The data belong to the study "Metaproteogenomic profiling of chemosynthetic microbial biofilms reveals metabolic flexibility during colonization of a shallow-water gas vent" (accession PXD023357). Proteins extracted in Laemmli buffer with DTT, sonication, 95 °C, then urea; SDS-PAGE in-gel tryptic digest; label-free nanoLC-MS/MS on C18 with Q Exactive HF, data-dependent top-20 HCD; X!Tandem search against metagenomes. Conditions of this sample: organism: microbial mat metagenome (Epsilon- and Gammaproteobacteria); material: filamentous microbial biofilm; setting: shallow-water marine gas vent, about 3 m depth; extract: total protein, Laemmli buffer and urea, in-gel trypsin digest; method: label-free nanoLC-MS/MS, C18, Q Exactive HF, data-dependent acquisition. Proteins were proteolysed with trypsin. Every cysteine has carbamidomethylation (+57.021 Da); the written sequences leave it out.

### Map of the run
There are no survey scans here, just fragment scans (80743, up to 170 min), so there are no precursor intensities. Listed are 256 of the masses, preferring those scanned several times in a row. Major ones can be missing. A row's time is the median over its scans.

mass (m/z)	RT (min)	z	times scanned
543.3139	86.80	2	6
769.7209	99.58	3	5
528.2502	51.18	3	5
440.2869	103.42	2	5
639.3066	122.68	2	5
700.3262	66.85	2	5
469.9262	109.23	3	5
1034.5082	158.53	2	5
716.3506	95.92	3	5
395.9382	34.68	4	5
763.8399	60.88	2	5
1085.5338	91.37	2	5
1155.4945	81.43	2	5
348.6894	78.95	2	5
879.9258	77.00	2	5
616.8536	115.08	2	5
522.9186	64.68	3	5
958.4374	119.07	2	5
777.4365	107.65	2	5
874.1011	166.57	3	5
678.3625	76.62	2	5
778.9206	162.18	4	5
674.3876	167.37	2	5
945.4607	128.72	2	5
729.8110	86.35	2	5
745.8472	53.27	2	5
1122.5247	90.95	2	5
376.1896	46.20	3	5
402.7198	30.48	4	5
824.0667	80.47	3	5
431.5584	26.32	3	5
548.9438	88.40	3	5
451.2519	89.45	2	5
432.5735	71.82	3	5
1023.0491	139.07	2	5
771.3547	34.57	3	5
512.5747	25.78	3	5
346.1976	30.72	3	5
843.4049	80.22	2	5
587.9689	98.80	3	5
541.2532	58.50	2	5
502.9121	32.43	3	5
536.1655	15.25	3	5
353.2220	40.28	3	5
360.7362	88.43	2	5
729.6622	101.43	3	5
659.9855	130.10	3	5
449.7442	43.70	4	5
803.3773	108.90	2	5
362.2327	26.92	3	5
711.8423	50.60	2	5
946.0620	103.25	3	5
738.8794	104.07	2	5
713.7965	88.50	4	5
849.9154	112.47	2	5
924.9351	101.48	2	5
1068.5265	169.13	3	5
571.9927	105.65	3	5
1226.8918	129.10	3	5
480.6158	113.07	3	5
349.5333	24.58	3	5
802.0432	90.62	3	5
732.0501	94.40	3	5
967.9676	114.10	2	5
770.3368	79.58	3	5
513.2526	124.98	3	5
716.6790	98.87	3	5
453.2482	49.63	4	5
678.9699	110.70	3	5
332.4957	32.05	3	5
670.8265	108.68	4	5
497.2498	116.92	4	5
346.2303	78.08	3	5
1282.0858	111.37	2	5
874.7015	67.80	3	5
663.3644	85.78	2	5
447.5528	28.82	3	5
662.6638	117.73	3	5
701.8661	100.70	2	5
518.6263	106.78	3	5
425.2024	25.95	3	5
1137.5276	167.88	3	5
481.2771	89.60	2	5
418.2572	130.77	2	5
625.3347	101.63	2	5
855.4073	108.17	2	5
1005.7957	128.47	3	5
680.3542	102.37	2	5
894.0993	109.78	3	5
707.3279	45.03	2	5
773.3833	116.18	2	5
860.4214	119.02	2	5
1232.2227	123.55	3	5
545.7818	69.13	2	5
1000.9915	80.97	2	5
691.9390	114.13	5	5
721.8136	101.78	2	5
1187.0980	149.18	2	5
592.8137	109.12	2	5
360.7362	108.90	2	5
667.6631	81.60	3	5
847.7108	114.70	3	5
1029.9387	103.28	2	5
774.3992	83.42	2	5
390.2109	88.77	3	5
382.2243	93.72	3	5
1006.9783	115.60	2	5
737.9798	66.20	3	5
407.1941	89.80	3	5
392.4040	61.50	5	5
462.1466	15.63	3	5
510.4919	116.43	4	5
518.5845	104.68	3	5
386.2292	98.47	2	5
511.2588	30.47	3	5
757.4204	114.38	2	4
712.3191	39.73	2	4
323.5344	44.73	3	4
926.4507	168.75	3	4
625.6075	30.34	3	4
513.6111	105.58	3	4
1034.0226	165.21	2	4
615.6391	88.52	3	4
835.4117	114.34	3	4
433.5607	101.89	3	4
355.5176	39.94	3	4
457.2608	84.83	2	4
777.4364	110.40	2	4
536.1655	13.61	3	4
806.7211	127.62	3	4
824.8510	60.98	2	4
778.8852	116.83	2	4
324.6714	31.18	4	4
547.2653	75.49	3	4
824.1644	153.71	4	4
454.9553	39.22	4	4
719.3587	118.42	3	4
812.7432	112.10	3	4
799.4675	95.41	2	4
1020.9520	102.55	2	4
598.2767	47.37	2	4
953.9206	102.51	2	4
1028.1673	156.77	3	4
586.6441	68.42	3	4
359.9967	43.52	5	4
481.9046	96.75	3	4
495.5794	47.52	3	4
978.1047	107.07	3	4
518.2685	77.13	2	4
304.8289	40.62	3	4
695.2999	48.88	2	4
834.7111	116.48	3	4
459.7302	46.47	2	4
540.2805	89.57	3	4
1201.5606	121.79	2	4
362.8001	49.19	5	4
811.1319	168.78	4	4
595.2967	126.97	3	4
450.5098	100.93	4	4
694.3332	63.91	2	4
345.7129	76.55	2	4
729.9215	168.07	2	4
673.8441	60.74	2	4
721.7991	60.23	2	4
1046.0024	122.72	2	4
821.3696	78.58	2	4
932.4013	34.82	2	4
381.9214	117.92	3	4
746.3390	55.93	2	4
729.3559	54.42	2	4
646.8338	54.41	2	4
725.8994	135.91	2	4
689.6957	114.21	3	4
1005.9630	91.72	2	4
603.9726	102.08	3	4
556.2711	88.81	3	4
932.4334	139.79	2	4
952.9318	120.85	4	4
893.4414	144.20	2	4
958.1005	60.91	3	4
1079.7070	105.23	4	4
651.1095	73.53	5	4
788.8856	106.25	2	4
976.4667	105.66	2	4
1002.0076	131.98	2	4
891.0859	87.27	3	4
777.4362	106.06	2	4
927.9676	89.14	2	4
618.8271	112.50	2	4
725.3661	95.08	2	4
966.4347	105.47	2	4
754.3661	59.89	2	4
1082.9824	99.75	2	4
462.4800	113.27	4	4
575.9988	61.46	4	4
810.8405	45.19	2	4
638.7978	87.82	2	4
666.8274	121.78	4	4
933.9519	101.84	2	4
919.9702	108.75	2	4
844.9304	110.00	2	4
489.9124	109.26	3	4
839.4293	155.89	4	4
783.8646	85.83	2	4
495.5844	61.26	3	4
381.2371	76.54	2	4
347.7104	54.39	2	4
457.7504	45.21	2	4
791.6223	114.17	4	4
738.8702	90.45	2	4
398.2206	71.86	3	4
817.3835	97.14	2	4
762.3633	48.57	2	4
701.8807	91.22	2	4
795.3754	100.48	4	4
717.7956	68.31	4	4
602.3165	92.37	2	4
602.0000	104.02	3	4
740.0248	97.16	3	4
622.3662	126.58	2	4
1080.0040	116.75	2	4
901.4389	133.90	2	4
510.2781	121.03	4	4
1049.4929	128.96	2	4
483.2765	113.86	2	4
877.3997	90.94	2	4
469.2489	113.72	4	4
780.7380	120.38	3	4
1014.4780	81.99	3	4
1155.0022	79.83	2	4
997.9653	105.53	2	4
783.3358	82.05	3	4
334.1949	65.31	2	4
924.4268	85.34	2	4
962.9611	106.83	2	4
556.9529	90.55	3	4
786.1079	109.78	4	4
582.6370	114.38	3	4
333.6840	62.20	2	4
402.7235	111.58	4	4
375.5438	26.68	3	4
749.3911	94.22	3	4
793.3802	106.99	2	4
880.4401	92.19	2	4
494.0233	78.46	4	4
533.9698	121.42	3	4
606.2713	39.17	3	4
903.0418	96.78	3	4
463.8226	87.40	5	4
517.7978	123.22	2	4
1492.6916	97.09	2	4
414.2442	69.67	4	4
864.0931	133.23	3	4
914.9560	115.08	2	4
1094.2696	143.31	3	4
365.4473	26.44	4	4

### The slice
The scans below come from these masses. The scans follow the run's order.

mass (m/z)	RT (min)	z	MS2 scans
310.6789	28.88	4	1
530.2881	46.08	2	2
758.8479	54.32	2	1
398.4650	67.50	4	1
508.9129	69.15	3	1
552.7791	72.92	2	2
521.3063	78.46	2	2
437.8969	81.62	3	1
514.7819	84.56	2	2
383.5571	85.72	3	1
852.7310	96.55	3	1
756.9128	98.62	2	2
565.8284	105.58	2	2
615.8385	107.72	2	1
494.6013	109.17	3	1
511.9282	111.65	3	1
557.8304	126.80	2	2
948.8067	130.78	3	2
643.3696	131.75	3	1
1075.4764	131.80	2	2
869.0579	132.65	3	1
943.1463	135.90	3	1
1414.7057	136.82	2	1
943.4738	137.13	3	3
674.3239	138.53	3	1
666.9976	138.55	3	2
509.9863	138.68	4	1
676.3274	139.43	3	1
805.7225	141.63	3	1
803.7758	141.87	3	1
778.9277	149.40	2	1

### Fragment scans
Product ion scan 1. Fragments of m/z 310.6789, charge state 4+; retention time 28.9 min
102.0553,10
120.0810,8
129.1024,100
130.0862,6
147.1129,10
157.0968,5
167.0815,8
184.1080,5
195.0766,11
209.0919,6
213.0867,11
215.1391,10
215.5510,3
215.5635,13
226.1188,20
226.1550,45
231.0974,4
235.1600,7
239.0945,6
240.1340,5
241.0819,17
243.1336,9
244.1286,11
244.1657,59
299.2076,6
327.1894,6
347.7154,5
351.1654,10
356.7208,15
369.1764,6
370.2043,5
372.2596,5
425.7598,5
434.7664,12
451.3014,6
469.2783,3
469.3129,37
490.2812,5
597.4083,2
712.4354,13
What each peak is: 147.1129: y1 +K | 244.1657: y2 +P | 372.2596: y3 +K | 469.3129: y4 +P | 235.1600: y4++ | 597.4083: y5 +K | 299.2076: y5++ | 712.4354: y6 +D | 356.7208: y6++ | 434.7664: y8++ +GV | 243.1336: b2 +VE[+14.0157] | 129.1024: y1-H2O | 130.0862: y1-NH3 | 226.1550: y2-H2O | 451.3014: y4-H2O | 347.7154: y6-H2O++ | 425.7598: y8-H2O++ | 490.2812: y9-H2O++ | 215.1391: a2 | 469.2783: internal DKPK | 102.0553: imm. E
Top hit: VE[+14.0157]EGVDKPKPK, 80% / VEE[+14.0157]GVDKPKPK, 10%

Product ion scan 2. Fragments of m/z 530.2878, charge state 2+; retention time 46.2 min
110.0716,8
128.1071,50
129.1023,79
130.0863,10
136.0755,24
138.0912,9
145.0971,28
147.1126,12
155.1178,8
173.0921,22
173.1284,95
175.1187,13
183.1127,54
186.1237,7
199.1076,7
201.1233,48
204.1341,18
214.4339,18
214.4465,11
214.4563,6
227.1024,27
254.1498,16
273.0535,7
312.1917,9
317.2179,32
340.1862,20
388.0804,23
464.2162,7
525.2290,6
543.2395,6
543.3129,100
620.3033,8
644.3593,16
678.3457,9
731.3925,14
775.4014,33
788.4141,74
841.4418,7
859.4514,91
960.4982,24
What each peak is: 147.1126: y1 +K | 204.1341: y2 +G | 317.2179: y3 +I | 543.3129: y5 +PE | 644.3593: y6 +T | 731.3925: y7 +S | 788.4141: y8 +G | 859.4514: y9 +A | 960.4982: y10 +T | 201.1233: b2 +VT | 129.1023: y1-H2O | 130.0863: y1-NH3 | 186.1237: y2-H2O | 841.4418: y9-H2O | 183.1127: b2-H2O | 254.1498: b3-H2O | 173.1284: a2 | 145.0971: internal TA-CO | 173.0921: internal TA | 199.1076: internal TP | 227.1024: internal PE | 340.1862: internal PEI
Top hit: VTAGSTPEIGK, 99%

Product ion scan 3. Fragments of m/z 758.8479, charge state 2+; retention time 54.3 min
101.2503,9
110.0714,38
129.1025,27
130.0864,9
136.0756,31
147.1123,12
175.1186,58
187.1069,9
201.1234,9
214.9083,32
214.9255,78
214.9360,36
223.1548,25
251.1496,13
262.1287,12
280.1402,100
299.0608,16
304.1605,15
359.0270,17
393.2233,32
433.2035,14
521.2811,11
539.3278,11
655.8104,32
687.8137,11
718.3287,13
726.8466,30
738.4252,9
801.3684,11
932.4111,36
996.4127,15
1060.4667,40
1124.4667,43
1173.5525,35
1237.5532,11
What each peak is: 175.1186: y1 +R | 304.1605: y2 +E | 433.2035: y3 +E | 718.3287: y6 +AVD | 996.4127: y8 +MM[+15.9949] | 1124.4667: y9 +Q | 1237.5532: y10 +L | 687.8137: y11++ +H | 280.1402: b3 +AAH | 393.2233: b4 +L | 521.2811: b5 +Q | 801.3684: y7-CH4SO | 932.4111: y8-CH4SO | 1060.4667: y9-CH4SO | 1173.5525: y10-CH4SO | 655.8104: y11-CH4SO++ | 262.1287: b3-H2O | 726.8466: prec-CH4SO++ | 223.1548: internal HL-CO | 251.1496: internal HL | 110.0714: imm. H
Top hit: AAHLQMM[+15.9949]AVDEER, 55% / AAHLQM[+15.9949]MAVDEER, 45%

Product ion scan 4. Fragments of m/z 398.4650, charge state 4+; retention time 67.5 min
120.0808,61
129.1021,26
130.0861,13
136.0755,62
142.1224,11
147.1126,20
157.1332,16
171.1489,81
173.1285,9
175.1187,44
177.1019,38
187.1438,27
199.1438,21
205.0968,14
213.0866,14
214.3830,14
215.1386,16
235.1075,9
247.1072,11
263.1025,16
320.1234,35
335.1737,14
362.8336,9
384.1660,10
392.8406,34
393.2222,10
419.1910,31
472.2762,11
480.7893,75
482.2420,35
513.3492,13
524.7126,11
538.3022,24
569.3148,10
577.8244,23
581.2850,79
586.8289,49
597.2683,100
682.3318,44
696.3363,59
What each peak is: 175.1187: y1 +R | 513.3492: y4 +PLK | 480.7893: y8++ | 538.3022: y9++ +D | 586.8289: y10++ +P | 419.1910: b4 | 472.2762: y8-NH3++ | 577.8244: y10-H2O++ | 129.1021: a2 | 320.1234: internal GFD | 120.0808: imm. F | 136.0755: imm. Y
Top hit: VGFDPDYGARPLKR, 90%

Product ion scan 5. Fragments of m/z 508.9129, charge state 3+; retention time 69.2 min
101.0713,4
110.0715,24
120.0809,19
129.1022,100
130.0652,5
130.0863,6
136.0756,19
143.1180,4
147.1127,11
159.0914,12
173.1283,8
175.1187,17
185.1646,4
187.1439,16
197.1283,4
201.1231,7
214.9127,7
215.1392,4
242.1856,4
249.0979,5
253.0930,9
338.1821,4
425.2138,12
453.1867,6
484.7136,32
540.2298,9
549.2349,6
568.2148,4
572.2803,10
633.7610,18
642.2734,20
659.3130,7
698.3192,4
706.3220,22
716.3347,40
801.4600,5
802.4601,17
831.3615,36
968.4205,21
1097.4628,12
What each peak is: 175.1187: y1 +R | 338.1821: y2 +Y | 425.2138: y3 +S | 572.2803: y4 +F | 659.3130: y5 +S | 716.3347: y6 +G | 831.3615: y7 +D | 968.4205: y8 +H | 484.7136: y8++ | 1097.4628: y9 +E | 549.2349: y9++ | 642.2734: y10++ +W | 706.3220: y11++ +K | 242.1856: b2 +IK | 698.3192: y6-H2O | 540.2298: y9-H2O++ | 633.7610: y10-NH3++ | 253.0930: internal HD | 453.1867: internal WEH | 568.2148: internal WEHD | 110.0715: imm. H | 120.0809: imm. F | 136.0756: imm. Y | 159.0914: imm. W
Top hit: IKWEHDGSFSYR, 99%

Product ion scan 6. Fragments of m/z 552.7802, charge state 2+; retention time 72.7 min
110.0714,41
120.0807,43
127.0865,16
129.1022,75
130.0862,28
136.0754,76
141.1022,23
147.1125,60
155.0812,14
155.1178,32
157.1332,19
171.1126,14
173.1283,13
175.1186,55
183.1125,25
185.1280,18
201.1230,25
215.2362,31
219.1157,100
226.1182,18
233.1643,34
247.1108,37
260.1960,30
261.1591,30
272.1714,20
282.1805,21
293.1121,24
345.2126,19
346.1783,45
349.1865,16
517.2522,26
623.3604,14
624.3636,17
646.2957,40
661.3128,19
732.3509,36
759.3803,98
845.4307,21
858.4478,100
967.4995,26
What each peak is: 175.1186: y1 +R | 272.1714: y2 +P | 517.2522: y4 +MN | 646.2957: y5 +E | 759.3803: y6 +I | 858.4478: y7 +V | 247.1108: b2 +M[+15.9949]V | 346.1783: b3 +V | 183.1125: b2-CH4SO | 282.1805: b3-CH4SO | 219.1157: a2
Top hit: M[+15.9949]VVIEMNPR, 99%

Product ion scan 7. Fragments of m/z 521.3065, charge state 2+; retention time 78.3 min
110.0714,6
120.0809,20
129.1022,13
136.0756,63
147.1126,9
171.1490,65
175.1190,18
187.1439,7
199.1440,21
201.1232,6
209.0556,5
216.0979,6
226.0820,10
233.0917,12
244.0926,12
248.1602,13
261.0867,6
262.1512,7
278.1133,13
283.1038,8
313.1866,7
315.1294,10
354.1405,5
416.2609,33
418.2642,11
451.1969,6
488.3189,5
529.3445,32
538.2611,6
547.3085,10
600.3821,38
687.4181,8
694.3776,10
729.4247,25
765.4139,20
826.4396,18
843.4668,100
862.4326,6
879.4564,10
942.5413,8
What each peak is: 175.1190: y1 +R | 416.2609: y4 +GAL | 529.3445: y5 +L | 600.3821: y6 +A | 729.4247: y7 +E | 843.4668: y8 +N | 942.5413: y9 +V | 199.1440: b2 +VV | 313.1866: b3 +N | 826.4396: y8-NH3 | 171.1490: a2 | 216.0979: internal NE-CO | 226.0820: internal NE-H2O | 244.0926: internal NE | 315.1294: internal NEA
Top hit: VVNEALGALR, 99%

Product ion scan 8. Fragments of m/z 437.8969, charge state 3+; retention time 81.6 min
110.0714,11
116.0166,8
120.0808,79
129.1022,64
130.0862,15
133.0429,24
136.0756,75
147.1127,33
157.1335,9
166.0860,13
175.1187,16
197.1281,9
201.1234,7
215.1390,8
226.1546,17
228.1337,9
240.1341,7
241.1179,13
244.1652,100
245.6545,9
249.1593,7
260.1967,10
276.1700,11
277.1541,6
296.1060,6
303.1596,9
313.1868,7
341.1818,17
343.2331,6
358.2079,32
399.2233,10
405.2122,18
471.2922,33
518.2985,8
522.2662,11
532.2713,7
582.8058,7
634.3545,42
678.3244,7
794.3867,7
What each peak is: 147.1127: y1 +K | 244.1652: y2 +P | 358.2079: y3 +N | 471.2922: y4 +L | 634.3545: y5 +Y | 794.3867: y6 +C | 303.1596: y7+++ +L | 582.8058: y9++ +KE | 276.1700: b2 +FK | 405.2122: b3 +E | 518.2985: b4 +L | 678.3244: b5 +C | 129.1022: y1-H2O | 130.0862: y1-NH3 | 226.1546: y2-H2O | 341.1818: y3-NH3 | 228.1337: internal LN | 249.1593: internal YL-CO | 277.1541: internal YL | 120.0808: imm. F | 133.0429: imm. C(cam) | 136.0756: imm. Y
Top hit: FKELCYLNPK, 99%

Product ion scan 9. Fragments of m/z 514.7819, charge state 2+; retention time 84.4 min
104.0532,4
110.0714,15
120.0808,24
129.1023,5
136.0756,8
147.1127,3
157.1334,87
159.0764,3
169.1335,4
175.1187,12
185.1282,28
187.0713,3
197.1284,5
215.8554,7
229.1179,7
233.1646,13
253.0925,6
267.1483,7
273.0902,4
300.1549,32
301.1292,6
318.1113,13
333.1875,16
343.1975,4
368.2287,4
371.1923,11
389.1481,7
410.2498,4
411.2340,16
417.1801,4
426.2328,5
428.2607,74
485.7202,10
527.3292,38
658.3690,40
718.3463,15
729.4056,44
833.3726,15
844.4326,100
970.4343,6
What each peak is: 175.1187: y1 +R | 428.2607: y4 +PVG | 527.3292: y5 +V | 658.3690: y6 +M | 729.4056: y7 +A | 844.4326: y8 +D | 185.1282: b2 +AL | 300.1549: b3 +D | 371.1923: b4 +A | 410.2498: y4-H2O | 411.2340: y4-NH3 | 157.1334: a2 | 343.1975: a4 | 159.0764: internal DA-CO | 169.1335: internal VP-CO | 187.0713: internal DA | 197.1284: internal VP | 229.1179: internal LD | 318.1113: internal DAM | 417.1801: internal DAMV | 104.0532: imm. M
Top hit: ALDAMVPVGR, 55% / AIDAMVPVGR, 45%

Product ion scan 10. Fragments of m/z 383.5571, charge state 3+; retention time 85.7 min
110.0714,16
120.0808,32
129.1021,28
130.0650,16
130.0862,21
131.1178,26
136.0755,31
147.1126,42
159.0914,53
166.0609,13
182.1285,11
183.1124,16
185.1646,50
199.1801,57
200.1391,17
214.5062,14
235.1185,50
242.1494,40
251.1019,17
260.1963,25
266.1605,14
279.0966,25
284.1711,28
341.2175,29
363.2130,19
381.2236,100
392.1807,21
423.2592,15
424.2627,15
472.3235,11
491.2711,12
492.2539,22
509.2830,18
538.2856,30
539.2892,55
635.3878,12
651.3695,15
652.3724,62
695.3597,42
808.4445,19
What each peak is: 147.1126: y1 +K | 284.1711: y2 +H | 381.2236: y3 +P | 509.2830: y4 +Q | 695.3597: y5 +W | 808.4445: y6 +I | 242.1494: b2 +LQ | 341.2175: b3 +V | 129.1021: y1-H2O | 130.0862: y1-NH3 | 266.1605: y2-H2O | 363.2130: y3-H2O | 491.2711: y4-H2O | 492.2539: y4-NH3 | 110.0714: imm. H | 159.0914: imm. W
Top hit: LQVIWQPHK, 99%

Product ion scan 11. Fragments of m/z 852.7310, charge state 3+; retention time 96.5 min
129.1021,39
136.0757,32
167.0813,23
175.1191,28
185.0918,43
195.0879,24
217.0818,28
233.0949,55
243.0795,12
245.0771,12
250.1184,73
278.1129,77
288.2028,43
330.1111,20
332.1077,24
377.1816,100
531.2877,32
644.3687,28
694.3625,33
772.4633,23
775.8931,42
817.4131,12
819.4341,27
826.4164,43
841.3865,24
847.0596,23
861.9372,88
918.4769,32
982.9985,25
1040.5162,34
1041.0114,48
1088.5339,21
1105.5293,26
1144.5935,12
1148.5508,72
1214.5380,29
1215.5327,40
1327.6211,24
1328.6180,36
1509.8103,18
What each peak is: -
Top hit: not identified

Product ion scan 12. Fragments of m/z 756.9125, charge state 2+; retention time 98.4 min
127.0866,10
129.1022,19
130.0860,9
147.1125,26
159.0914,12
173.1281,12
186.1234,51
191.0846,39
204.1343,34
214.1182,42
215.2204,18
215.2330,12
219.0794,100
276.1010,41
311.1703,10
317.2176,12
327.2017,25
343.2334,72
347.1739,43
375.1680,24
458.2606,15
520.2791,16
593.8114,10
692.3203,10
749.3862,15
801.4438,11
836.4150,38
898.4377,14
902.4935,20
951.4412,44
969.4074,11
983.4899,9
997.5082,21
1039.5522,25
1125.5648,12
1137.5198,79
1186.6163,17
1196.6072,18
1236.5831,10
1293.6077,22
What each peak is: 147.1125: y1 +K | 204.1343: y2 +G | 317.2176: y3 +I | 801.4438: y8 | 902.4935: y9 +T | 1039.5522: y10 +H | 520.2791: y10++ | 1186.6163: y11 +F | 593.8114: y11++ | 214.1182: b2 +NV | 327.2017: b3 +L | 898.4377: b8 | 997.5082: b9 +V | 1125.5648: b10 +Q | 1196.6072: b11 +A | 129.1022: y1-H2O | 130.0860: y1-NH3 | 186.1234: a2
Top hit: NVLFHTDAVQAIGK, 99%

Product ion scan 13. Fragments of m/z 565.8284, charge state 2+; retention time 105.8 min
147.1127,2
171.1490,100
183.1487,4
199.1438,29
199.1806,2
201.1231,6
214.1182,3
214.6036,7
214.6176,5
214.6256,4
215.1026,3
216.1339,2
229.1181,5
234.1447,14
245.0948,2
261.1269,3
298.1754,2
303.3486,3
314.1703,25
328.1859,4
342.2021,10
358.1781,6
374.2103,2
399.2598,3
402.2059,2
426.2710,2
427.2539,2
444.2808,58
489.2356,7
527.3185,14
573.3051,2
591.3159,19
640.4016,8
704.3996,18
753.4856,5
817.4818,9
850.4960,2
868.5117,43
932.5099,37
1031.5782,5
What each peak is: 147.1127: y1 +K | 234.1447: y2 +S | 444.2808: y4 +PI | 591.3159: y5 +M[+15.9949] | 704.3996: y6 +I | 817.4818: y7 +L | 932.5099: y8 +D | 1031.5782: y9 +V | 199.1438: b2 +VV | 314.1703: b3 +D | 427.2539: b4 +L | 216.1339: y2-H2O | 426.2710: y4-H2O | 527.3185: y5-CH4SO | 573.3051: y5-H2O | 640.4016: y6-CH4SO | 753.4856: y7-CH4SO | 868.5117: y8-CH4SO | 171.1490: a2 | 399.2598: a4 | 201.1231: internal IS | 215.1026: internal VD | 229.1181: internal DL | 245.0948: internal M[+15.9949]P | 261.1269: internal IM[+15.9949] | 298.1754: internal PIS | 328.1859: internal VDL | 342.2021: internal DLI | 358.1781: internal IM[+15.9949]P | 374.2103: internal LIM[+15.9949] | 489.2356: internal DLIM[+15.9949]
Top hit: VVDLIM[+15.9949]PISK, 99%

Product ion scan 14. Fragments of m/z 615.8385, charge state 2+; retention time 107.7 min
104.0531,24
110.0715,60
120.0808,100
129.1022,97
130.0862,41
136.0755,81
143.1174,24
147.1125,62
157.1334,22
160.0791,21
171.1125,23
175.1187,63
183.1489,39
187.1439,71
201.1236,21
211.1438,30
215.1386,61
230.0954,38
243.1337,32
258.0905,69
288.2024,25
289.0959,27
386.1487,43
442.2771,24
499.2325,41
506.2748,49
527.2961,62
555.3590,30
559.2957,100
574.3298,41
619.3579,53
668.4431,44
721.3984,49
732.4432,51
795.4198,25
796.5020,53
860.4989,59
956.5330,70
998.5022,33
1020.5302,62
What each peak is: 175.1187: y1 +R | 506.2748: y4 +LM[+15.9949]A | 619.3579: y5 +I | 732.4432: y6 +L | 860.4989: y7 +Q | 1020.5302: y8 +C | 559.2957: y9++ +P | 211.1438: b2 +IP | 499.2325: b4 +CQ | 442.2771: y4-CH4SO | 555.3590: y5-CH4SO | 668.4431: y6-CH4SO | 796.5020: y7-CH4SO | 956.5330: y8-CH4SO | 527.2961: y9-CH4SO++ | 183.1489: a2 | 386.1487: internal PCQ | 104.0531: imm. M
Top hit: IPCQLILM[+15.9949]AR, 99%

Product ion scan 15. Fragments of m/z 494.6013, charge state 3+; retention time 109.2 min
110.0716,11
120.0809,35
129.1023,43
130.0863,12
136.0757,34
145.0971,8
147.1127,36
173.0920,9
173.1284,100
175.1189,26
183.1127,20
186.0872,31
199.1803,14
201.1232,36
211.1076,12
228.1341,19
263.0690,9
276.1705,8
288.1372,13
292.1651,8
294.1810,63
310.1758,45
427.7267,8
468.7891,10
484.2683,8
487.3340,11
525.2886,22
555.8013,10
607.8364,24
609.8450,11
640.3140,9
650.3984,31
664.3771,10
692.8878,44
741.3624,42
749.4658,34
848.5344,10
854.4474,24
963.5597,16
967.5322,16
What each peak is: 175.1189: y1 +R | 525.2886: y4 +HNV | 640.3140: y5 +D | 741.3624: y6 +T | 854.4474: y7 +I | 427.7267: y7++ | 967.5322: y8 +L | 484.2683: y8++ | 228.1341: b2 +LN | 211.1076: b2-NH3 | 288.1372: internal MGV | 110.0716: imm. H
Top hit: LNMGVLITDHNVR, 99%

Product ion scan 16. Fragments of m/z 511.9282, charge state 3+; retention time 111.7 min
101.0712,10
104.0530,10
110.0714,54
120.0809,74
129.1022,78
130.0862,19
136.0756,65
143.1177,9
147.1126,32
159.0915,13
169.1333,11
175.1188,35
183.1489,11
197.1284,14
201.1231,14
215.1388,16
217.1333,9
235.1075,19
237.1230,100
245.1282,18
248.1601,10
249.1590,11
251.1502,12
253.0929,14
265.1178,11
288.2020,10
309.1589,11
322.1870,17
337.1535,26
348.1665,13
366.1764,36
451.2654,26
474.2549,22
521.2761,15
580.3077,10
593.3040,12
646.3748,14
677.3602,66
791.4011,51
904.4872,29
What each peak is: 175.1188: y1 +R | 288.2020: y2 +L | 451.2654: y3 +Y | 580.3077: y4 +E | 677.3602: y5 +P | 791.4011: y6 +N | 904.4872: y7 +L | 521.2761: y8++ +H | 265.1178: b2 +TY | 237.1230: a2 | 251.1502: internal HL | 253.0929: internal DH | 366.1764: internal LDH | 110.0714: imm. H | 136.0756: imm. Y
Top hit: TYLDHLNPEYLR, 99%

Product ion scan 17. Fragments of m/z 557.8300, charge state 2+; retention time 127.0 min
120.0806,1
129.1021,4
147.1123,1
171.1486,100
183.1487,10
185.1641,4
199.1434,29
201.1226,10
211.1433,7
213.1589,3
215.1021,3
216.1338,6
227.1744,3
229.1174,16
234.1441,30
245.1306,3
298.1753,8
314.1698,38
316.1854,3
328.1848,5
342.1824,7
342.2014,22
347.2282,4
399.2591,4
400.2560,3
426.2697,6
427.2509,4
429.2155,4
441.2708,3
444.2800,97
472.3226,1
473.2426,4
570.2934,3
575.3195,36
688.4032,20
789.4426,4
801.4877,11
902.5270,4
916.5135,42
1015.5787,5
Relative to scan 13, this peptide measures about 16.00 Da lighter. The peaks in common include scan 13's b2, b3, b4, y1, y2 and y4. Moved by the same mass: that scan's y5 to 575.3195, y6 to 688.4032, y7 to 801.4877, y8 to 916.5135, y9 to 1015.5787.
What each peak is: 147.1123: y1 +K | 234.1441: y2 +S | 347.2282: y3 +I | 444.2800: y4 +P | 575.3195: y5 +M | 688.4032: y6 +I | 801.4877: y7 +L | 916.5135: y8 +D | 1015.5787: y9 +V | 199.1434: b2 +VV | 314.1698: b3 +D | 427.2509: b4 +L | 129.1021: y1-H2O | 216.1338: y2-H2O | 426.2697: y4-H2O | 171.1486: a2 | 399.2591: a4 | 183.1487: internal PI-CO | 201.1226: internal IS | 211.1433: internal PI | 215.1021: internal VD | 227.1744: internal LI | 229.1174: internal DL | 245.1306: internal IM | 298.1753: internal PIS | 328.1848: internal VDL | 342.1824: internal IMP | 342.2014: internal DLI | 429.2155: internal MPIS | 441.2708: internal VDLI | 473.2426: internal DLIM
Top hit: VVDLIMPISK, 99%

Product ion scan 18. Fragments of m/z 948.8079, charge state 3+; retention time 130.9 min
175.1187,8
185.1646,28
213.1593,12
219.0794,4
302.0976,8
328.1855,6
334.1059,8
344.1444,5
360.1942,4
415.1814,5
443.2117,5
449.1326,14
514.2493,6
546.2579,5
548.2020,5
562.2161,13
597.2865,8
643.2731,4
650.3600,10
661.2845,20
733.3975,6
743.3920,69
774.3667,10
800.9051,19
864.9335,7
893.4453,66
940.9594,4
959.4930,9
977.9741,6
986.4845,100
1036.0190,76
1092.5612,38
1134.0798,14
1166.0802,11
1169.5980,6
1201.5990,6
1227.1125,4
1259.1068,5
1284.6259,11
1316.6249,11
What each peak is: 175.1187: y1 +R | 733.3975: y6 | 959.4930: y8 +PE | 650.3600: y11++ +ALR | 743.3920: y13++ +GE | 800.9051: y14++ +N[+0.9840] | 864.9335: y15++ +Q | 893.4453: y16++ +G | 986.4845: y17++ +W | 1036.0190: y18++ +V | 1092.5612: y19++ +I | 1166.0802: y20++ +M[+15.9949] | 1201.5990: y21++ +A | 1259.1068: y22++ +D | 1316.6249: y23++ +D | 213.1593: b2 +VL | 328.1855: b3 +D | 443.2117: b4 +D | 514.2493: b5 +A | 661.2845: b6 +M[+15.9949] | 774.3667: b7 +I | 977.9741: y17-NH3++ | 1134.0798: y20-CH4SO++ | 1169.5980: y21-CH4SO++ | 1227.1125: y22-CH4SO++ | 1284.6259: y23-CH4SO++ | 597.2865: b6-CH4SO | 643.2731: b6-H2O | 185.1646: a2 | 219.0794: internal AM[+15.9949] | 302.0976: internal DDA | 334.1059: internal DAM[+15.9949] | 344.1444: internal LDD | 360.1942: internal M[+15.9949]IV | 415.1814: internal LDDA | 449.1326: internal DDAM[+15.9949]
Top hit: VLDDAM[+15.9949]IVWGQN[+0.9840]GEALRPEQGYPIR, 99%

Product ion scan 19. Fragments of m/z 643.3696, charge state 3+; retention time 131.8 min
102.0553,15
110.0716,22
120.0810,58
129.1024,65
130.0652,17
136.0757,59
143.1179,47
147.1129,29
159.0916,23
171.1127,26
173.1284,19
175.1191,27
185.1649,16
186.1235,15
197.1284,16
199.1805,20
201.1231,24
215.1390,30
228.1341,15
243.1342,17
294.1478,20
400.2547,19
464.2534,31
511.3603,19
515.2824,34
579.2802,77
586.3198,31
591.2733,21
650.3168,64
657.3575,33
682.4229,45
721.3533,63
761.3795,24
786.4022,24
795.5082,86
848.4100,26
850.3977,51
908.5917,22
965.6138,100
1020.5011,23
What each peak is: 147.1129: y1 +K | 294.1478: y2 +M[+15.9949] | 464.2534: y4 +GL | 579.2802: y5 +N[+0.9840] | 650.3168: y6 +A | 721.3533: y7 +A | 850.3977: y8 +E | 1020.5011: y10 +GL | 511.3603: b5 | 682.4229: b8 +GGG | 795.5082: b9 +L | 908.5917: b10 +L | 965.6138: b11 +G | 129.1024: y1-H2O | 400.2547: y4-CH4SO | 515.2824: y5-CH4SO | 586.3198: y6-CH4SO | 657.3575: y7-CH4SO | 786.4022: y8-CH4SO | 143.1179: internal AV-CO | 171.1127: internal AV | 215.1390: internal LE-CO | 228.1341: internal IGG | 243.1342: internal LE | 102.0553: imm. E
Top hit: KAVVIGGGLLGLEAAN[+0.9840]GLM[+15.9949]K, 99%

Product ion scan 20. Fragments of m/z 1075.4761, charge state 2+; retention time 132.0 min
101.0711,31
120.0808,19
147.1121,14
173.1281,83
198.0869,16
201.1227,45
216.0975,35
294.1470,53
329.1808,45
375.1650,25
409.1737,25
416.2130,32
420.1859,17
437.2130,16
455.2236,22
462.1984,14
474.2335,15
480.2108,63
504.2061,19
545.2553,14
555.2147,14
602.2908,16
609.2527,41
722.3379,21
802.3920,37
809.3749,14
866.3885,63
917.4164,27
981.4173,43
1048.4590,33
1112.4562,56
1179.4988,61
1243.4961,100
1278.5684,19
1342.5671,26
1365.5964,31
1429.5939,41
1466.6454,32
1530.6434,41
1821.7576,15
What each peak is: 147.1121: y1 +K | 480.2108: y4 +SDM | 609.2527: y5 +E | 722.3379: y6 +L | 809.3749: y7 +S | 866.3885: y8 +G | 981.4173: y9 +D | 1112.4562: y10 +M | 375.1650: y3-H2O | 462.1984: y4-H2O | 329.1808: internal IQS | 420.1859: internal QSGF | 101.0711: imm. Q | 120.0808: imm. F
Top hit: AIQSGFTSVM[+15.9949]MDGSLESDMK, 90%

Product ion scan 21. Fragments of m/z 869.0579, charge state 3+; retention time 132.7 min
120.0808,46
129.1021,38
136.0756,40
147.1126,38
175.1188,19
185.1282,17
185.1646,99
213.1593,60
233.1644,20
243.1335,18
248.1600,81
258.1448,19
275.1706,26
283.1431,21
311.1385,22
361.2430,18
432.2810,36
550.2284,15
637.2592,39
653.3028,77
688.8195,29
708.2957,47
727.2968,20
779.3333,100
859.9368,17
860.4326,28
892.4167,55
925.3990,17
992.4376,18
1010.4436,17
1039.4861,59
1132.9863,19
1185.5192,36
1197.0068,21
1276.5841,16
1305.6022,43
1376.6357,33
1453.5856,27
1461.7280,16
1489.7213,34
What each peak is: 147.1126: y1 +K | 275.1706: y2 +Q | 550.2284: y4 +CD | 311.1385: y5++ +A | 925.3990: y16++ | 1197.0068: y21++ | 213.1593: b2 +VL | 129.1021: y1-H2O | 258.1448: y2-NH3 | 185.1646: a2 | 120.0808: imm. F
Top hit: VLEDEGLETSEENIFIAAACDQK, carrying an aluminium ion in place of three protons (+23.958 Da) at an undetermined site, 40% / other, 60%

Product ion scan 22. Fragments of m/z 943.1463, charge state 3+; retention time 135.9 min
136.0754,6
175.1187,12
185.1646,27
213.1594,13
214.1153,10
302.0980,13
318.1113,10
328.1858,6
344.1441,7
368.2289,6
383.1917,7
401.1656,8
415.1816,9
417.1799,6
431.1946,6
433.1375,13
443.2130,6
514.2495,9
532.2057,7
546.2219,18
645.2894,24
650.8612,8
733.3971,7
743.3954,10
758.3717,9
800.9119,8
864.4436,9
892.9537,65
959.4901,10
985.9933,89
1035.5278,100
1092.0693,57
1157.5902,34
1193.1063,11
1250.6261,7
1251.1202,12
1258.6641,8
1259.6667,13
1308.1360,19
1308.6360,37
Relative to scan 18, this peptide measures about 16.98 Da lighter. The peaks in common include that scan's b2, b3, b4, b5, y1, y6, y8 and y13++. Moved by the same mass, divided by the ion's charge: scan 18's y20++ to 1157.5902, y21++ to 1193.1063, y22++ to 1250.6261, y23++ to 1308.1360.
What each peak is: 175.1187: y1 +R | 733.3971: y6 | 959.4901: y8 +PE | 743.3954: y13++ | 864.4436: y15++ +QN | 892.9537: y16++ +G | 985.9933: y17++ +W | 1035.5278: y18++ +V | 1092.0693: y19++ +I | 1157.5902: y20++ +M | 1193.1063: y21++ +A | 1250.6261: y22++ +D | 1308.1360: y23++ +D | 213.1594: b2 +VL | 328.1858: b3 +D | 443.2130: b4 +D | 514.2495: b5 +A | 645.2894: b6 +M | 758.3717: b7 +I | 368.2289: y3-NH3 | 185.1646: a2 | 302.0980: internal DDA | 318.1113: internal DAM | 344.1441: internal LDD | 415.1816: internal LDDA | 431.1946: internal DAMI | 433.1375: internal DDAM | 136.0754: imm. Y | 1251.1202: y22++ 13C | 1308.6360: y23++ 13C
Top hit: VLDDAMIVWGQNGEALRPEQGYPIR, 99%

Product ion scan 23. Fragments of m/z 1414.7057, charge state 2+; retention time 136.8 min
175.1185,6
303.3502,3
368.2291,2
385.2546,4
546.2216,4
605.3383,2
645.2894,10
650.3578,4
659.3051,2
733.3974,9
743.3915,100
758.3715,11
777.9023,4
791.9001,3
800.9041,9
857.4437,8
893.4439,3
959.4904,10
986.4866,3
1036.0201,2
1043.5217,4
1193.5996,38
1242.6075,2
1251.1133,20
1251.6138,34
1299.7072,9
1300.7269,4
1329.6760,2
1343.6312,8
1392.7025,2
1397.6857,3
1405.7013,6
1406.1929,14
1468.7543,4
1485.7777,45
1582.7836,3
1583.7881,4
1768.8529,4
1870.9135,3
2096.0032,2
Against scan 22, this peptide measures about 0.98 Da heavier. The peaks in common include that scan's b6, b7, y1, y6, y8 and y13++. Moved by the same mass, divided by the ion's charge: that scan's y16++ to 893.4439, y17++ to 986.4866, y18++ to 1036.0201, y21++ to 1193.5996, y22++ to 1251.1133.
What each peak is: 175.1185: y1 +R | 385.2546: y3 +PI | 605.3383: y5 +GY | 733.3974: y6 +Q | 959.4904: y8 +PE | 1299.7072: y11 +ALR | 1485.7777: y13 +GE | 743.3915: y13++ | 800.9041: y14++ +N[+0.9840] | 893.4439: y16++ +GQ | 986.4866: y17++ +W | 1036.0201: y18++ +V | 1193.5996: y21++ +AMI | 1251.1133: y22++ +D | 645.2894: b6 | 758.3715: b7 +I | 857.4437: b8 +V | 1043.5217: b9 +W | 1343.6312: b12 +GQN[+0.9840] | 2096.0032: b19 | 368.2291: y3-NH3 | 1468.7543: y13-NH3 | 1582.7836: y14-H2O | 1583.7881: y14-NH3 | 791.9001: y14-H2O++ | 1768.8529: y16-NH3 | 1242.6075: y22-NH3++ | 1405.7013: prec-H2O++ | 1406.1929: prec-NH3++ | 1251.6138: y22++ 13C
Top hit: VLDDAMIVWGQN[+0.9840]GEALRPEQGYPIR, 99%

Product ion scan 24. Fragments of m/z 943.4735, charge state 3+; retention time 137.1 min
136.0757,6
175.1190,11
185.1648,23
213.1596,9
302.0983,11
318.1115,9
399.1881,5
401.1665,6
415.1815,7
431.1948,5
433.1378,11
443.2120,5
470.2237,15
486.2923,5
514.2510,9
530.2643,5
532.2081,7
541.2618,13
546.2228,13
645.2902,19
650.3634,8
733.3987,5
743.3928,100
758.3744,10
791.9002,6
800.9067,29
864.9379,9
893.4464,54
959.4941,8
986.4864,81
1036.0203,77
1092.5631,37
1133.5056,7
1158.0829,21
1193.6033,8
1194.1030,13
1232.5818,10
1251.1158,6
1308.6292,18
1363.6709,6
The same neutral mass as scan 23, in a different charge state and at about the same time. Shared peaks include scan 23's y8, y13++, y14++, y16++, y17++, y18++, y21++ and y22++.
What each peak is: 175.1190: y1 +R | 733.3987: y6 | 959.4941: y8 +PE | 650.3634: y11++ +ALR | 743.3928: y13++ +GE | 800.9067: y14++ +N[+0.9840] | 864.9379: y15++ +Q | 893.4464: y16++ +G | 986.4864: y17++ +W | 1036.0203: y18++ +V | 1092.5631: y19++ +I | 1158.0829: y20++ +M | 1193.6033: y21++ +A | 1251.1158: y22++ +D | 1308.6292: y23++ +D | 213.1596: b2 +VL | 443.2120: b4 +DD | 514.2510: b5 +A | 645.2902: b6 +M | 758.3744: b7 +I | 791.9002: y14-H2O++ | 185.1648: a2 | 302.0983: internal DDA | 318.1115: internal DAM | 415.1815: internal LDDA | 431.1948: internal DAMI | 433.1378: internal DDAM | 136.0757: imm. Y | 1194.1030: y21++ 13C
Top hit: VLDDAMIVWGQN[+0.9840]GEALRPEQGYPIR, 99%

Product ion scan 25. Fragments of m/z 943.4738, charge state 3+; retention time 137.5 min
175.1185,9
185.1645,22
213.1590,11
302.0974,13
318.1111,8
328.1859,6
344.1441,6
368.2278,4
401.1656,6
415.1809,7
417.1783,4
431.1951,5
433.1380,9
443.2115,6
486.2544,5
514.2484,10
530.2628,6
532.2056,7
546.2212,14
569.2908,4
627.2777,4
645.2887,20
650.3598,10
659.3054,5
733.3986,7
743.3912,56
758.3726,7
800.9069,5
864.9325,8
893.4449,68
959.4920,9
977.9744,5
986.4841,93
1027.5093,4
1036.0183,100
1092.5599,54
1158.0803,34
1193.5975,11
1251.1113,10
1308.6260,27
The same precursor as scan 24 and at about the same time. Recurring here: that scan's y16++, y17++, y18++, y19++, y20++, y21++, y22++ and y23++.
What each peak is: 175.1185: y1 +R | 733.3986: y6 | 959.4920: y8 +PE | 650.3598: y11++ +ALR | 743.3912: y13++ +GE | 800.9069: y14++ +N[+0.9840] | 864.9325: y15++ +Q | 893.4449: y16++ +G | 986.4841: y17++ +W | 1036.0183: y18++ +V | 1092.5599: y19++ +I | 1158.0803: y20++ +M | 1193.5975: y21++ +A | 1251.1113: y22++ +D | 1308.6260: y23++ +D | 213.1590: b2 +VL | 328.1859: b3 +D | 443.2115: b4 +D | 514.2484: b5 +A | 645.2887: b6 +M | 758.3726: b7 +I | 368.2278: y3-NH3 | 977.9744: y17-NH3++ | 1027.5093: y18-NH3++ | 627.2777: b6-H2O | 185.1645: a2 | 486.2544: a5 | 302.0974: internal DDA | 318.1111: internal DAM | 344.1441: internal LDD | 415.1809: internal LDDA | 431.1951: internal DAMI | 433.1380: internal DDAM
Top hit: VLDDAMIVWGQN[+0.9840]GEALRPEQGYPIR, 99%

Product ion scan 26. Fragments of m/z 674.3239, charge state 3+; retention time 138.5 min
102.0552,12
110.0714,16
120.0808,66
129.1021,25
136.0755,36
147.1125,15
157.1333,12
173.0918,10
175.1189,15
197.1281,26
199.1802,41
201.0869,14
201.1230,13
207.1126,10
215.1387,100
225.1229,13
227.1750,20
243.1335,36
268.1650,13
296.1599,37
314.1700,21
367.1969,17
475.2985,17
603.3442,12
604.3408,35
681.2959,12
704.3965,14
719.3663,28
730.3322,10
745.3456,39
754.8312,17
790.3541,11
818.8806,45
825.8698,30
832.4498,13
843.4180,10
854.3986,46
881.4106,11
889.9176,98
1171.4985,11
What each peak is: 147.1125: y1 +K | 475.2985: y4 +ATR | 604.3408: y5 +E | 719.3663: y6 +D | 832.4498: y7 +L | 745.3456: y13++ | 818.8806: y14++ +F | 854.3986: y15++ +A | 889.9176: y16++ +A | 243.1335: b2 +EL | 314.1700: b3 +A | 129.1021: y1-H2O | 881.4106: y16-NH3++ | 225.1229: b2-H2O | 296.1599: b3-H2O | 367.1969: b4-H2O | 730.3322: b7-NH3 | 1171.4985: b11-H2O | 102.0552: a1 | 215.1387: a2 | 173.0918: internal AT | 201.0869: internal EA | 120.0808: imm. F
Top hit: ELAAFSQFASDLDEATRK with a sodium ion in place of a proton (+21.982 Da); the site is not settled, 90%

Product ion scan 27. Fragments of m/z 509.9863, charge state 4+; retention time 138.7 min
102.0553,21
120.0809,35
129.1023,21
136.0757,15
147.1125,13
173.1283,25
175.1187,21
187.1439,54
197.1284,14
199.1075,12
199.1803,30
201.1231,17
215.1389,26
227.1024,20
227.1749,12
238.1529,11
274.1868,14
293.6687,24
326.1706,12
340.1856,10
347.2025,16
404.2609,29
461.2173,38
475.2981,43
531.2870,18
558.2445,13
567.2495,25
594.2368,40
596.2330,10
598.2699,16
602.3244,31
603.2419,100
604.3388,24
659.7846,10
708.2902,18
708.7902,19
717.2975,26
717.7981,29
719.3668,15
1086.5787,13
What each peak is: 147.1125: y1 +K | 404.2609: y3 +TR | 475.2981: y4 +A | 238.1529: y4++ | 604.3388: y5 +E | 719.3668: y6 +D | 129.1023: y1-H2O | 293.6687: y5-H2O++ | 102.0553: a1 | 215.1389: a2 | 120.0809: imm. F
Top hit: ELAAFSQFASDLDEATRK + a calcium ion in place of two protons (+37.947 Da) (site open), 40% / other, 60%

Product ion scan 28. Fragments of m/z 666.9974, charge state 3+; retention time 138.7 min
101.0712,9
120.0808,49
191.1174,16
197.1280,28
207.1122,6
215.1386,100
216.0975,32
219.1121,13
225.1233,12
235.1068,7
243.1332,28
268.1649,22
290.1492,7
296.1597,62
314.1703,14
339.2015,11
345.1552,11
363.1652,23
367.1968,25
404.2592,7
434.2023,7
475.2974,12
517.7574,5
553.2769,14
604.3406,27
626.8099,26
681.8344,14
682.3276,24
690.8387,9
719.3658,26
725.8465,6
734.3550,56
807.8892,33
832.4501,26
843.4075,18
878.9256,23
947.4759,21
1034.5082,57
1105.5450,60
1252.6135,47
Relative to scan 26, the neutral mass is about 21.98 Da lighter. Recurring here: scan 26's b2, b3, y4, y5, y6 and y7. Shifted by that mass, divided by the ion's charge: scan 26's y13++ to 734.3550, y14++ to 807.8892, y15++ to 843.4075, y16++ to 878.9256.
What each peak is: 404.2592: y3 +TRK | 475.2974: y4 +A | 604.3406: y5 +E | 719.3658: y6 +D | 832.4501: y7 +L | 947.4759: y8 +D | 1034.5082: y9 +S | 517.7574: y9++ | 1105.5450: y10 +A | 553.2769: y10++ | 1252.6135: y11 +F | 626.8099: y11++ | 690.8387: y12++ +Q | 734.3550: y13++ +S | 807.8892: y14++ +F | 843.4075: y15++ +A | 878.9256: y16++ +A | 243.1332: b2 +EL | 314.1703: b3 +A | 681.8344: y12-H2O++ | 682.3276: y12-NH3++ | 725.8465: y13-NH3++ | 225.1233: b2-H2O | 296.1597: b3-H2O | 367.1968: b4-H2O | 215.1386: a2 | 191.1174: internal AF-CO | 207.1122: internal FS-CO | 216.0975: internal SQ | 219.1121: internal AF | 235.1068: internal FS | 290.1492: internal AAF | 345.1552: internal FSQ-H2O | 363.1652: internal FSQ | 434.2023: internal AFSQ | 101.0712: imm. Q | 120.0808: imm. F
Top hit: ELAAFSQFASDLDEATRK, 99%

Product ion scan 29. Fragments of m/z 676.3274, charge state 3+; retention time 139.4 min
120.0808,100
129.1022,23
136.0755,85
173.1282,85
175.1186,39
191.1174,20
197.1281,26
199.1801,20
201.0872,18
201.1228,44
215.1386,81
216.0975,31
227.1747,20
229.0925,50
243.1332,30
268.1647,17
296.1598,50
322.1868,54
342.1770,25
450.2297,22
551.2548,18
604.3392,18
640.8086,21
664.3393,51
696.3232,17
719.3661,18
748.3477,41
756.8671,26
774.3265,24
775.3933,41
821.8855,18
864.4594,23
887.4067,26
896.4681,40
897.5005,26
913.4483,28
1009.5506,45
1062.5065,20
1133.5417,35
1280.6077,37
What each peak is: 604.3392: y5 | 719.3661: y6 +D | 1062.5065: y9 +S[+27.9949]DL | 1133.5417: y10 +A | 1280.6077: y11 +F | 640.8086: y11++ | 748.3477: y13++ +SQ | 821.8855: y14++ +F | 243.1332: b2 +EL | 129.1022: y1-H2O | 696.3232: y12-NH3++ | 296.1598: b3-H2O | 215.1386: a2 | 120.0808: imm. F
Top hit: ELAAFSQFAS[+27.9949]DLDEATRK, 40% / other, 60%

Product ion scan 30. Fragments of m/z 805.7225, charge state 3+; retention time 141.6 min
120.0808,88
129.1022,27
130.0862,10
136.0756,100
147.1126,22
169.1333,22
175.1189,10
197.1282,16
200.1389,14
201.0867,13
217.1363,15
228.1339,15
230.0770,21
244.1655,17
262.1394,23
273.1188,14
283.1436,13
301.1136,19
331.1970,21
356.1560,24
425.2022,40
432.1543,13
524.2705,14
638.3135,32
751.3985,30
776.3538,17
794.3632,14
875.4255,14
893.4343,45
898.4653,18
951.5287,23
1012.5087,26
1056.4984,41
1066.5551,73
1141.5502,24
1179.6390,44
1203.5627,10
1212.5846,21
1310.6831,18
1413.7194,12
What each peak is: 147.1126: y1 +K | 262.1394: y2 +D | 425.2022: y3 +Y | 524.2705: y4 +V | 638.3135: y5 +N | 751.3985: y6 +L | 898.4653: y7 +F | 1012.5087: y8 +N | 1141.5502: y9 +E | 1212.5846: y10 +A | 794.3632: b8 | 893.4343: b9 +V | 1056.4984: b10 +Y | 1203.5627: b11 +F | 129.1022: y1-H2O | 130.0862: y1-NH3 | 776.3538: b8-H2O | 875.4255: b9-H2O | 200.1389: internal LN-CO | 201.0867: internal EA | 228.1339: internal LN | 120.0808: imm. F | 136.0756: imm. Y
Top hit: KEATGYGSVYFAENFLNVYDK, 99%

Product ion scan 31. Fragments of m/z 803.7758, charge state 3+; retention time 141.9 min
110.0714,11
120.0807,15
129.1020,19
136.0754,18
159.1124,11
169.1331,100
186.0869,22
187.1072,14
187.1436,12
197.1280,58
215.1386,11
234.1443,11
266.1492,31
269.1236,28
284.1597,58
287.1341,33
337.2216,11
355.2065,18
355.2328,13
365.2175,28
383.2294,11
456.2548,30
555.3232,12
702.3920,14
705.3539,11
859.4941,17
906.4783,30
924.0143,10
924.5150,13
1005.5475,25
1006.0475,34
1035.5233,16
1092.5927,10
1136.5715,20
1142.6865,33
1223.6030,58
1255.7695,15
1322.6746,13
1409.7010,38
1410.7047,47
What each peak is: 234.1443: y2 +SK | 1142.6865: y11 | 1255.7695: y12 +L | 859.4941: y16++ | 924.0143: y17++ +E | 1005.5475: y18++ +Y | 186.0869: b2 +AN | 287.1341: b3 +T | 129.1020: y1-H2O | 269.1236: b3-H2O | 136.0754: imm. Y | 924.5150: y17++ 13C | 1006.0475: y18++ 13C
Top hit: ANTIYEGEYLLGTSIARPLISK, 90%

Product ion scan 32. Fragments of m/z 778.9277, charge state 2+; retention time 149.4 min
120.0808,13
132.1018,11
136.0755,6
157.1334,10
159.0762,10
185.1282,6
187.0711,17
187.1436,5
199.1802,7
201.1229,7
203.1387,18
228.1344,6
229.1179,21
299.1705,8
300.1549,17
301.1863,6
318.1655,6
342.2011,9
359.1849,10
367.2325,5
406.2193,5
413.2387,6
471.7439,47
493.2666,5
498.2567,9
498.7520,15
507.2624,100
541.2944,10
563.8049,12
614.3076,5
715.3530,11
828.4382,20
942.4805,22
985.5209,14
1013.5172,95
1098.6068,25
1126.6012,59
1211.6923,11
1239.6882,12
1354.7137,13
What each peak is: 132.1018: y1 +I | 203.1387: y2 +A | 318.1655: y3 +D | 359.1849: b3 +AMR | 614.3076: b6 +PSA | 715.3530: b7 +T | 828.4382: b8 +L | 942.4805: b9 +N | 471.7439: b9++ | 1013.5172: b10 +A | 507.2624: b10++ | 1126.6012: b11 +I | 563.8049: b11++ | 1239.6882: b12 +I | 1354.7137: b13 +D | 185.1282: y2-H2O | 300.1549: y3-H2O | 413.2387: y4-H2O | 498.2567: b10-H2O++ | 498.7520: b10-NH3++ | 985.5209: a10 | 1098.6068: a11 | 1211.6923: a12 | 159.0762: internal SA | 187.0711: internal DA | 201.1229: internal ID-CO | 228.1344: internal LN | 229.1179: internal ID | 299.1705: internal LNA | 342.2011: internal IID
Top hit: AMRPSATLNAIIDAI, 99%

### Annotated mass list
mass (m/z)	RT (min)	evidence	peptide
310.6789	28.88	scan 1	VE[+14.0157]EGVDKPKPK (site uncertain)
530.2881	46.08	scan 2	VTAGSTPEIGK
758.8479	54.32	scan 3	AAHLQMM[+15.9949]AVDEER (site uncertain)
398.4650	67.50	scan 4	VGFDPDYGARPLKR
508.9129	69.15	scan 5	IKWEHDGSFSYR
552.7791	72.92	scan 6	M[+15.9949]VVIEMNPR
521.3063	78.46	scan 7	VVNEALGALR
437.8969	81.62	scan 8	FKELCYLNPK
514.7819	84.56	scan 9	ALDAMVPVGR (I or L uncertain)
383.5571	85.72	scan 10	LQVIWQPHK
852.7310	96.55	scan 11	no label
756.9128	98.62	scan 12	NVLFHTDAVQAIGK
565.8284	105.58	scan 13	VVDLIM[+15.9949]PISK
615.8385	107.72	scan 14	IPCQLILM[+15.9949]AR
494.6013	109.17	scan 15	LNMGVLITDHNVR
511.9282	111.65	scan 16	TYLDHLNPEYLR
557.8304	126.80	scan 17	VVDLIMPISK
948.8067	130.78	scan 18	VLDDAM[+15.9949]IVWGQN[+0.9840]GEALRPEQGYPIR
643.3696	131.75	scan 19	KAVVIGGGLLGLEAAN[+0.9840]GLM[+15.9949]K
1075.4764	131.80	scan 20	AIQSGFTSVM[+15.9949]MDGSLESDMK
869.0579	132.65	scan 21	VLEDEGLETSEENIFIAAACDQK with an aluminium ion in place of three protons (+23.958 Da) (unlocalised) (only a guess)
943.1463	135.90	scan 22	VLDDAMIVWGQNGEALRPEQGYPIR
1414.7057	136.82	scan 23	VLDDAMIVWGQN[+0.9840]GEALRPEQGYPIR
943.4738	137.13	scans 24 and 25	VLDDAMIVWGQN[+0.9840]GEALRPEQGYPIR
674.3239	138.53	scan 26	ELAAFSQFASDLDEATRK with a sodium ion in place of a proton (+21.982 Da); the site is not settled
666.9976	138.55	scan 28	ELAAFSQFASDLDEATRK
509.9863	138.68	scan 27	ELAAFSQFASDLDEATRK with a calcium ion in place of two protons (+37.947 Da); the site is not settled (only a guess)
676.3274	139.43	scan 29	ELAAFSQFAS[+27.9949]DLDEATRK (only a guess)
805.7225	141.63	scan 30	KEATGYGSVYFAENFLNVYDK
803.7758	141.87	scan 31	ANTIYEGEYLLGTSIARPLISK
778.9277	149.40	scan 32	AMRPSATLNAIIDAI